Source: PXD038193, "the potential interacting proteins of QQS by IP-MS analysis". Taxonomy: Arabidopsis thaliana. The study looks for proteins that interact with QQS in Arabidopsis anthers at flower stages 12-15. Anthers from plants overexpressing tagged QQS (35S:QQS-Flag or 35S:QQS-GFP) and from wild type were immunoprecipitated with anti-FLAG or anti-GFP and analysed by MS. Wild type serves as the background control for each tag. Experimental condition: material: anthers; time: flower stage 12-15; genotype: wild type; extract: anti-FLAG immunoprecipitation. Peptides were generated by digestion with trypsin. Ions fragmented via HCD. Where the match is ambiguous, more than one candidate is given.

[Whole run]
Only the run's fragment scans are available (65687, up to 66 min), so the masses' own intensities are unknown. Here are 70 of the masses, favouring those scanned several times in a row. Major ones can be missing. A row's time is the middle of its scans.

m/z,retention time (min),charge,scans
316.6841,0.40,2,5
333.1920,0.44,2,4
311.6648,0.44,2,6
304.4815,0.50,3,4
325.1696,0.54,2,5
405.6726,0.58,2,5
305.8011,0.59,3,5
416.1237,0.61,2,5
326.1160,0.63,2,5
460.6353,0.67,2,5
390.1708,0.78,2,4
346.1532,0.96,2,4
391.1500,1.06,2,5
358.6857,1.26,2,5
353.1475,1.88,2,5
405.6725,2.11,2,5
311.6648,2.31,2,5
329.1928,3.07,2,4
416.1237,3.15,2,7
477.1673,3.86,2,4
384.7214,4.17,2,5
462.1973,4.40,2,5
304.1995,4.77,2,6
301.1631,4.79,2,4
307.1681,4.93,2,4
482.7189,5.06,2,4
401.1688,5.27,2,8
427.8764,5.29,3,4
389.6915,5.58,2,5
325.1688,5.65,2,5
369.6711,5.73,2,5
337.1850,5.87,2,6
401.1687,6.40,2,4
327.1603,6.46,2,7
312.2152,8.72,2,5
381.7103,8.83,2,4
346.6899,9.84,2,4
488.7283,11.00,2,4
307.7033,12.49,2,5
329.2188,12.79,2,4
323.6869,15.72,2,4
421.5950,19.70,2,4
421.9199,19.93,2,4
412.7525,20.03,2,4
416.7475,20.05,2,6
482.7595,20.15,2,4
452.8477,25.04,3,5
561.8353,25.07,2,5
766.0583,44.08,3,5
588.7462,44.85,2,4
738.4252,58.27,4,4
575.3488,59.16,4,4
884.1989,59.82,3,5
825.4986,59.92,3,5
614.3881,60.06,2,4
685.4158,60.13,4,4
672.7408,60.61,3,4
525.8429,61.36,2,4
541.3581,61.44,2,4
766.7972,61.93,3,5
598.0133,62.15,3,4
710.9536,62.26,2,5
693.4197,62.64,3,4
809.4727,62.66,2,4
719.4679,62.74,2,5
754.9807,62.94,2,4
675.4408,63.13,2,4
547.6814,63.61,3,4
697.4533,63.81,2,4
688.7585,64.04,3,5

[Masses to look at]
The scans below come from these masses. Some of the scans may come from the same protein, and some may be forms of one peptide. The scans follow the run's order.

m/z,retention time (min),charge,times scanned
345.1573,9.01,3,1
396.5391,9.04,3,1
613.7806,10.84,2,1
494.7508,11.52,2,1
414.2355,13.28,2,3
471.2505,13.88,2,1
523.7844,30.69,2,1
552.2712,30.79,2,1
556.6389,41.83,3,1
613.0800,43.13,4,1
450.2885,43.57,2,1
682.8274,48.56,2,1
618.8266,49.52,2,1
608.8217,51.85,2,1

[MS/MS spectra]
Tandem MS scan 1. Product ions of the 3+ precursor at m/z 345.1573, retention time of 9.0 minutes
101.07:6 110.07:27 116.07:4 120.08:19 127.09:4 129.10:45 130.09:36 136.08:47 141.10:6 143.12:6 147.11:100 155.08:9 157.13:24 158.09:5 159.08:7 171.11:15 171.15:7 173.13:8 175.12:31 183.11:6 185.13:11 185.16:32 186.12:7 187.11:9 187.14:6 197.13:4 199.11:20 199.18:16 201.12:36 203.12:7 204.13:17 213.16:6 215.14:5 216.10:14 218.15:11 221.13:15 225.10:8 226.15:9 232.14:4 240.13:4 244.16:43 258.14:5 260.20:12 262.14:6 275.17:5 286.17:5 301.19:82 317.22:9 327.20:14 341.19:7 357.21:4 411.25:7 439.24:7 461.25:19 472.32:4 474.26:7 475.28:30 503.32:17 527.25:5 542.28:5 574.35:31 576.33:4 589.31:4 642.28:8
Leading candidate: DLYDADHGK [0.99]
Assigned peaks:
147.11	y1+
136.08	imm Y
129.10	y1-H2O+
201.12	a2+
130.09	y1-NH3+
110.07	imm H
204.13	y2+
187.11	y2-NH3+
642.28	y6+
341.19	y3+
186.12	y2-H2O+
527.25	y5+

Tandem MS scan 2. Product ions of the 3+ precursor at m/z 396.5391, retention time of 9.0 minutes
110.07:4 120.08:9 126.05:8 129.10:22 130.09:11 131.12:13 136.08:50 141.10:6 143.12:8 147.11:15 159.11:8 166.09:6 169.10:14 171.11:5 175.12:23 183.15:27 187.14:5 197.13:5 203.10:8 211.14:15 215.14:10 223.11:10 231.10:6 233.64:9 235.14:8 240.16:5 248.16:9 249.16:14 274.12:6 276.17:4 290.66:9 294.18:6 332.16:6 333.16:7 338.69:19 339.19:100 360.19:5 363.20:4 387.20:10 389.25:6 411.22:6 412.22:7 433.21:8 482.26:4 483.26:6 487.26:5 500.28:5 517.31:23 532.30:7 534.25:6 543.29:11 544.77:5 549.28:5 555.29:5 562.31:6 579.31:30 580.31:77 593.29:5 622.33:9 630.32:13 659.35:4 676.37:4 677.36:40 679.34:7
Leading candidate: VDRPSVTEER [0.90]
Assigned peaks:
175.12	y1+
433.21	y3+
534.25	y4+
544.77	y9++
555.29	b5+
487.26	y8++
Probable second peptide in the scan: IPPAYTK (2+), giving y1+ 147.11, b2+ 211.14, y2+ 248.16, y3+ 411.22, y4+ 482.26, y5+ 579.31, y6+ 676.37

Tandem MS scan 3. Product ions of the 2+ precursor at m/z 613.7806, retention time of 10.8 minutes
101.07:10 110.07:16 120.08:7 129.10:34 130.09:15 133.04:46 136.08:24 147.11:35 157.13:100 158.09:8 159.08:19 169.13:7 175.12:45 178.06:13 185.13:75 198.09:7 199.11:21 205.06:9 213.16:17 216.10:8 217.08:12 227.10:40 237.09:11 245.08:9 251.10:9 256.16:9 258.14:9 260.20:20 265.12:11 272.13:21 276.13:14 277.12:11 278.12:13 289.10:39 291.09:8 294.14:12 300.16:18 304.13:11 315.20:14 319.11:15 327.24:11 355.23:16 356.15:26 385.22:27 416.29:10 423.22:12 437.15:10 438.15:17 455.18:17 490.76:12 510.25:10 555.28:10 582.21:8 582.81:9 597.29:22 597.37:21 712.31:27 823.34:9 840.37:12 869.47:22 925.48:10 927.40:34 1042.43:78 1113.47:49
Leading candidate: IADSQDSSFEK [0.99]
Assigned peaks:
157.13	a2+
1042.43	y9+
185.13	b2+
1113.47	y10+
147.11	y1+
927.40	y8+
129.10	y1-H2O+
712.31	y6+
597.29	y5+
300.16	b3+
130.09	y1-NH3+
423.22	y3+
840.37	y7+
510.25	y4+
101.07	imm Q
258.14	y2-H2O+
823.34	y7-NH3+
120.08	imm F

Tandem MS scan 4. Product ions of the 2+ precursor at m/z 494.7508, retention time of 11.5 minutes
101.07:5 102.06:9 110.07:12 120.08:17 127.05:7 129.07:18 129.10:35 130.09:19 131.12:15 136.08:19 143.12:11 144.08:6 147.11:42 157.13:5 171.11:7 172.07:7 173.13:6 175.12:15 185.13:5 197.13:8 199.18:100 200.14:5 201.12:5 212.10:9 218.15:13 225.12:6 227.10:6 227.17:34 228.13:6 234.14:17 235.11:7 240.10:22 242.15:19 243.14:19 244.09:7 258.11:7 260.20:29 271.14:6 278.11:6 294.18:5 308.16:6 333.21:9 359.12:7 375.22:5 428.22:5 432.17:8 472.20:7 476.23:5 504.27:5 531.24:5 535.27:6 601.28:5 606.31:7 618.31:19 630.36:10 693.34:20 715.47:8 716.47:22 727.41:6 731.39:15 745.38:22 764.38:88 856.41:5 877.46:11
Leading candidate: EQINEDIK [0.95]
Assigned peaks:
147.11	y1+
129.10	y1-H2O+
260.20	y2+
240.10	b2-H2O+
618.31	y5+
130.09	y1-NH3+
731.39	y6+
102.06	a1+
258.11	b2+
504.27	y4+
601.28	y5-NH3+
375.22	y3+
101.07	imm Q

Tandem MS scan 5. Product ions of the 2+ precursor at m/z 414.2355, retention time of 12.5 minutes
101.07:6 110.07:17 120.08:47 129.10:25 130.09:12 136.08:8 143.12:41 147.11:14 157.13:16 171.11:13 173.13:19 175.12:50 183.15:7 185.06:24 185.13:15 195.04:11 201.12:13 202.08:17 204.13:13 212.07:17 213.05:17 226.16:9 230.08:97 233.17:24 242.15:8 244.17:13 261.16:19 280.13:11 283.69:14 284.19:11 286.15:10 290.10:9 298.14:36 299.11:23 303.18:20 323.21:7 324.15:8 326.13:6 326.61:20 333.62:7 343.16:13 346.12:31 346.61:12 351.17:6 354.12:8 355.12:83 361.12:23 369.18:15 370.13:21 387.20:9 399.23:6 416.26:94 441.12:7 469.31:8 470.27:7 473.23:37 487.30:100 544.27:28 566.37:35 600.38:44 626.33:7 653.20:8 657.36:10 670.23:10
Leading candidate: GLIAPDGGK [0.85]; alternatively another sequence or form [0.15]
Assigned peaks:
143.12	a2+
473.23	y5+
544.27	y6+
129.10	y1-H2O+
261.16	y3+
147.11	y1+
204.13	y2+
171.11	b2+
130.09	y1-NH3+
284.19	b3+
657.36	y7+

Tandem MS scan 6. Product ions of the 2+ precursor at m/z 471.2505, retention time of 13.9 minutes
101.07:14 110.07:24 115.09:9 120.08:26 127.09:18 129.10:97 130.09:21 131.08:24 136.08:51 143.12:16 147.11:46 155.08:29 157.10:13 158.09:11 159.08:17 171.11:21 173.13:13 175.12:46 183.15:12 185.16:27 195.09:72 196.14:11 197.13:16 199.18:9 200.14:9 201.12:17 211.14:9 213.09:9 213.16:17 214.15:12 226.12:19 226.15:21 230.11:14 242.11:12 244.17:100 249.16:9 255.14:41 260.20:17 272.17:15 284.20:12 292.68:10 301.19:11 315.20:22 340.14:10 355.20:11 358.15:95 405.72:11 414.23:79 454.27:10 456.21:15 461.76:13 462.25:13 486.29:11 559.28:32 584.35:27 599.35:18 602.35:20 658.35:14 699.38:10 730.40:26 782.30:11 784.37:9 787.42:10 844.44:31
Leading candidate: PGSVDIEPK [0.99]
Assigned peaks:
244.17	y2+
129.10	y1-H2O+
147.11	y1+
844.44	y8+
155.08	b2+
226.15	y2-H2O+
130.09	y1-NH3+
127.09	a2+
456.21	b5+
242.11	b3+
486.29	y4+
355.20	y3-H2O+
787.42	y7+

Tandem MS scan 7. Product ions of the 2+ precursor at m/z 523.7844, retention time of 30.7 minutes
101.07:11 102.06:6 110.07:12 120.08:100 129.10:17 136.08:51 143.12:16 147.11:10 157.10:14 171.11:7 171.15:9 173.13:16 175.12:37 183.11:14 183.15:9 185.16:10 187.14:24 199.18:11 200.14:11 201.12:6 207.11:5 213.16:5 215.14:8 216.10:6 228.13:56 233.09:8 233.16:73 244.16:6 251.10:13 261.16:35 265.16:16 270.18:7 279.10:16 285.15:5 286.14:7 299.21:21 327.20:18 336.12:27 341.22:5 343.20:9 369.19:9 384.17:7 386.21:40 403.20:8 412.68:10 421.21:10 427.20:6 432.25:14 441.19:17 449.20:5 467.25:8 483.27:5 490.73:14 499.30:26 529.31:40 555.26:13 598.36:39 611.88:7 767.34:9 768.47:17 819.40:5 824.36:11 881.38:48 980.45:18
Leading candidate: YDGLVIPGGR [0.99]
Assigned peaks:
136.08	imm Y
386.21	y4+
598.36	y6+
175.12	y1+
336.12	b3+
499.30	y5+
768.47	y8+
279.10	b2+
251.10	a2+
421.21	a4+
369.19	y4-NH3+
286.14	DGL internal
270.18	GLV internal
449.20	b4+

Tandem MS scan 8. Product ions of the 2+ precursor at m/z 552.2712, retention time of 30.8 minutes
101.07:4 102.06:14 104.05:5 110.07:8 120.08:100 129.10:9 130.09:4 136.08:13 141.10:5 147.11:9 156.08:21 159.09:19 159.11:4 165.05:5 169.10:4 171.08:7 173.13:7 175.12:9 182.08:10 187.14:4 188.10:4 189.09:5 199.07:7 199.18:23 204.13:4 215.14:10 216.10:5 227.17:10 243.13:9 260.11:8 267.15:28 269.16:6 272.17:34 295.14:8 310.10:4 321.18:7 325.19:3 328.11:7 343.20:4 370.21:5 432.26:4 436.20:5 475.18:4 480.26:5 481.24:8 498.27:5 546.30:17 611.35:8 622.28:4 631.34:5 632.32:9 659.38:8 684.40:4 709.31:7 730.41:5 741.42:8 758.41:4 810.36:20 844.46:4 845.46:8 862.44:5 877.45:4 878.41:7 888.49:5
Leading candidate: ESEFLQTLH [0.99]
Assigned peaks:
120.08	imm F
156.08	y1+
102.06	a1+
110.07	imm H
611.35	y5+
481.24	y4-NH3+
328.11	b3-H2O+
199.07	b2-H2O+
269.16	y2+
370.21	y3+
480.26	y4-H2O+
498.27	y4+
189.09	a2+
343.20	LQT internal
758.41	y6+
101.07	imm Q
475.18	b4-H2O+
325.19	LQT-H2O internal

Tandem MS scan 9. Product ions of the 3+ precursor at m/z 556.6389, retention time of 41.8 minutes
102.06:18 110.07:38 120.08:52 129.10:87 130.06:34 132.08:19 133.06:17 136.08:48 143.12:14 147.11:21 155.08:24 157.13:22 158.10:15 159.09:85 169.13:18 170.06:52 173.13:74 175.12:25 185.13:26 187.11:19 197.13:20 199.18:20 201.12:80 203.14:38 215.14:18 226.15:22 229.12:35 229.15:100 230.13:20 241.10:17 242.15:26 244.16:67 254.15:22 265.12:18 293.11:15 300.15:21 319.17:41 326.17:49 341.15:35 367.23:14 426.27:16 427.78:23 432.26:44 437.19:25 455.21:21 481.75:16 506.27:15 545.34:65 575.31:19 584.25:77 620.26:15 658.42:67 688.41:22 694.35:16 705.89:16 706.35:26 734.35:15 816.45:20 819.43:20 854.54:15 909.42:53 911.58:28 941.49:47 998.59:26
Leading candidate: WADLIKPGSVDIEPK [0.90]
Assigned peaks:
129.10	y1-H2O+
159.09	imm W
244.16	y2+
941.49	y9+
226.15	y2-H2O+
147.11	y1+
230.13	a2+
187.11	y3++
102.06	imm E
705.89	y13++
Probable second peptide in the scan: LSGPVLILGSR (2+), giving y1+ 175.12, b2+ 201.12, y3+ 319.17, y4+ 432.26, y5+ 545.34, y6+ 658.42, y8+ 854.54, y10+ 998.59

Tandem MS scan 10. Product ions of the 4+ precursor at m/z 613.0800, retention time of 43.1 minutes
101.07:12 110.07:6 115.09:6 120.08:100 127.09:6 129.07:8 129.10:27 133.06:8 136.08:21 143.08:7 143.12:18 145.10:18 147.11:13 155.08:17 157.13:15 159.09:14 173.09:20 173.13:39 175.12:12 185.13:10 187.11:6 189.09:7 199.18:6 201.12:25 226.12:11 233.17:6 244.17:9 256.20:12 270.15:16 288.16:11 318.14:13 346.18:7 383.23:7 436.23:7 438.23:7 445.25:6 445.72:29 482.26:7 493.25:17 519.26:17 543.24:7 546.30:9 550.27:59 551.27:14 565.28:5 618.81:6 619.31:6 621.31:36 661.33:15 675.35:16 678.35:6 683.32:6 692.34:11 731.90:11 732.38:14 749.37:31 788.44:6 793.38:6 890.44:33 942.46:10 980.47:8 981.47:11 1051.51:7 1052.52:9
Leading candidate: SGKPIASIC(cam)HGQLILAAADTVNGR [0.90]
Assigned peaks:
675.35	b13++
661.33	y6+
175.12	y1+
101.07	imm Q
731.90	b14++
546.30	y5+
346.18	y3+
788.44	b15++
619.31	b12++ 13C
618.81	b12++
445.25	y4+
110.07	imm H
Probable second peptide in the scan: SISISVAGGGGGFGAAGGFGGR (3+), giving b2+ 201.12, b3+ 288.16, y4+ 436.23, y5+ 493.25, y6+ 550.27, y7+ 621.31, y8+ 692.34, y9+ 749.37

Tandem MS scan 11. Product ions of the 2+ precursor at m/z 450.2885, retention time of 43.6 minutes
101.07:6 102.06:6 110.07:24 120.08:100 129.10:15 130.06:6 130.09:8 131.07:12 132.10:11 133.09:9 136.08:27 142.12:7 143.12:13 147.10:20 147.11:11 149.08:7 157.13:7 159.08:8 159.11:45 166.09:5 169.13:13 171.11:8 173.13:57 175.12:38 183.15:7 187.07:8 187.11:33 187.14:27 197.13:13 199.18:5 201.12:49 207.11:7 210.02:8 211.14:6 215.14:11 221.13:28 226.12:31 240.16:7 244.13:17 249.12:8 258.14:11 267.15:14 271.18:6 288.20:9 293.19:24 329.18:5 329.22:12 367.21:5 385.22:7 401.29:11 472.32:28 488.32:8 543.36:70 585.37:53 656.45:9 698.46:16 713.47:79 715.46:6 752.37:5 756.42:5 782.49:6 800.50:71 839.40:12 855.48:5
Leading candidate: VSGLAALLR [0.99]
Assigned peaks:
713.47	y7+
800.50	y8+
543.36	y5+
159.11	a2+
175.12	y1+
187.11	b2+
226.12	b3-H2O+
472.32	y4+
244.13	b3+
258.14	SGL internal
401.29	y3+
288.20	y2+
271.18	y2-NH3+
782.49	y8-H2O+
329.18	SGLA internal

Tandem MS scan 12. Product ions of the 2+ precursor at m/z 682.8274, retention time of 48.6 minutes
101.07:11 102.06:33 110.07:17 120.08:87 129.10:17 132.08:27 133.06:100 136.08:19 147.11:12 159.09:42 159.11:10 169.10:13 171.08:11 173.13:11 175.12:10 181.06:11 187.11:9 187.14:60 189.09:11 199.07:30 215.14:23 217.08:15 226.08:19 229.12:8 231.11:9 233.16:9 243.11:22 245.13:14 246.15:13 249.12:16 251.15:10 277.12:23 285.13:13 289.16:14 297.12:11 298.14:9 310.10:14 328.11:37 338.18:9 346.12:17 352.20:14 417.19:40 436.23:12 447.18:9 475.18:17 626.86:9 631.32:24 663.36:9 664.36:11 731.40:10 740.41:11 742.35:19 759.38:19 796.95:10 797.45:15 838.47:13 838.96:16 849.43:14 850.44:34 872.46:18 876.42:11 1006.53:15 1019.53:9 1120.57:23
Compared with scan 8, the neutral mass is about 261.11 Da heavier. Shifted by that mass: scan 8's y1+ to 417.19 (y3+ here), y3+ to 631.32 (y5+ here), y4+ to 759.38 (y6+ here), y5+ to 872.46 (y7+ here), y6+ to 1019.53 (y8+ here).
Leading candidate: ESEFLQTLHFN [0.99]
Assigned peaks:
133.06	y1+
120.08	imm F
187.14	TL-CO internal
417.19	y3+
328.11	b3-H2O+
102.06	a1+
199.07	b2-H2O+
631.32	y5+
215.14	TL internal
277.12	EF internal
742.35	y6-NH3+
759.38	y6+
872.46	y7+
346.12	b3+
110.07	imm H
475.18	b4-H2O+
249.12	EF-CO internal
217.08	b2+
352.20	TLH internal
285.13	HF internal
189.09	a2+
101.07	imm Q
251.15	LH internal
1019.53	y8+

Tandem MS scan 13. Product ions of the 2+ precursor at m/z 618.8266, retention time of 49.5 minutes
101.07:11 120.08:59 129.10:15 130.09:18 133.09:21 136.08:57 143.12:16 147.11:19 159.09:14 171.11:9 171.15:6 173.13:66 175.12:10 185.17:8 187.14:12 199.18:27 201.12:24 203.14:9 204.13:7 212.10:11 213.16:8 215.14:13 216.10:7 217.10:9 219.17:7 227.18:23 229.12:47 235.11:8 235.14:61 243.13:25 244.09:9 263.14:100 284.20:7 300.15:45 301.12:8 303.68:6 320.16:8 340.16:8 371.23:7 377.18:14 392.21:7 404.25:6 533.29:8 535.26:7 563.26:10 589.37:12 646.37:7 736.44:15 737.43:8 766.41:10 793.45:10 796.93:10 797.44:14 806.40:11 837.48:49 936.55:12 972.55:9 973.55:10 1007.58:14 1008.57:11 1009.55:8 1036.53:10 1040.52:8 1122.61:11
Leading candidate: SINEFIESLGK [0.99]
Assigned peaks:
173.13	a2+
120.08	imm F
201.12	b2+
147.11	y1+
130.09	y1-NH3+
129.10	y1-H2O+
1036.53	y9+
793.45	y7+
533.29	y5+
646.37	y6+
204.13	y2+
404.25	y4+

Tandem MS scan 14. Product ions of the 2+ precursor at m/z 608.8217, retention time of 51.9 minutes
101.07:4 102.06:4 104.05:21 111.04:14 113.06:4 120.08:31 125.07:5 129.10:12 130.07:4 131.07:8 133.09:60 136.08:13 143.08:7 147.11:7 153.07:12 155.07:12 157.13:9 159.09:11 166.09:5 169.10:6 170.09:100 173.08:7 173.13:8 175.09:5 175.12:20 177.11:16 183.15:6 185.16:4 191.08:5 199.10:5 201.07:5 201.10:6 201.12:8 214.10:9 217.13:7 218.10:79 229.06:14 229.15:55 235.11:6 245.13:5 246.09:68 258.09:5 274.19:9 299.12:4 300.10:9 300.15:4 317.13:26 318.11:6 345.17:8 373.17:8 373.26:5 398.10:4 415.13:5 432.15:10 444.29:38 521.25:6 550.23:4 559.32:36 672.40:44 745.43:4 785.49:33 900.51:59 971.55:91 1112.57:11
Leading candidate: NMADLLDAVVR [0.99]
Assigned peaks:
971.55	y9+
218.10	a2+
246.09	b2+
900.51	y8+
672.40	y6+
444.29	y4+
559.32	y5+
785.49	y7+
317.13	b3+
104.05	imm M
175.12	y1+
229.06	b2-NH3+
432.15	b4+
274.19	y2+
300.10	b3-NH3+
318.11	MAD internal
373.26	y3+
415.13	b4-NH3+
300.15	ADL internal
299.12	b3-H2O+

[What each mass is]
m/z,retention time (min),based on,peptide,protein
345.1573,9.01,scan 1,DLYDADHGK,APS1 (or a close relative)
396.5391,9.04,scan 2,VDRPSVTEER,Elongation factor family protein (F4IPW5)
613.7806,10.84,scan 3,IADSQDSSFEK,CLPR1
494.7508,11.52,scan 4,EQINEDIK,CLPR1
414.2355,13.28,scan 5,GLIAPDGGK,APS1
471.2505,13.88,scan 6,PGSVDIEPK,LHCA6
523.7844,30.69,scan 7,YDGLVIPGGR,DJ1D
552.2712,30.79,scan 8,ESEFLQTLH,APS1 (or a close relative)
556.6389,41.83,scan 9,WADLIKPGSVDIEPK,LHCA6
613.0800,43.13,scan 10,SGKPIASIC(cam)HGQLILAAADTVNGR,DJ1D
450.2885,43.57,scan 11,VSGLAALLR,SBT1.4
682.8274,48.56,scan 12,ESEFLQTLHFN,APS1 (or a close relative)
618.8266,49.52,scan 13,SINEFIESLGK,UGT74B1
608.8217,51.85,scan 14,NMADLLDAVVR,Elongation factor family protein (F4IPW5)

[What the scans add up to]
- Scans 1, 5, 8 and 12: 4 peptides of ATP sulfurylase 1, chloroplastic (APS1, Q9LIK9). These scans cover residues 49-57, 108-118 and 363-371 of its 463 residues. 3 of the peptides could also come from a close relative.
- Scans 2 and 14: 2 peptides of Elongation factor family protein (EMB2785, F4IPW5). These scans cover residues 184-193 and 243-253 of its 671 residues.
- Scans 3 and 4: 2 peptides of ATP-dependent Clp protease proteolytic subunit-related protein 1, chloroplastic (CLPR1, Q9XJ35). These scans cover residues 325-332 and 351-361 of its 387 residues.
- Scans 6 and 9: 2 peptides of Photosystem I chlorophyll a/b-binding protein 6, chloroplastic (LHCA6, Q8LCQ4). These scans cover residues 169-183 of its 270 residues.
- Scans 7 and 10: 2 peptides of Protein DJ-1 homolog D (DJ1D, Q9M8R4). These scans cover residues 82-91 and 112-135 of its 388 residues.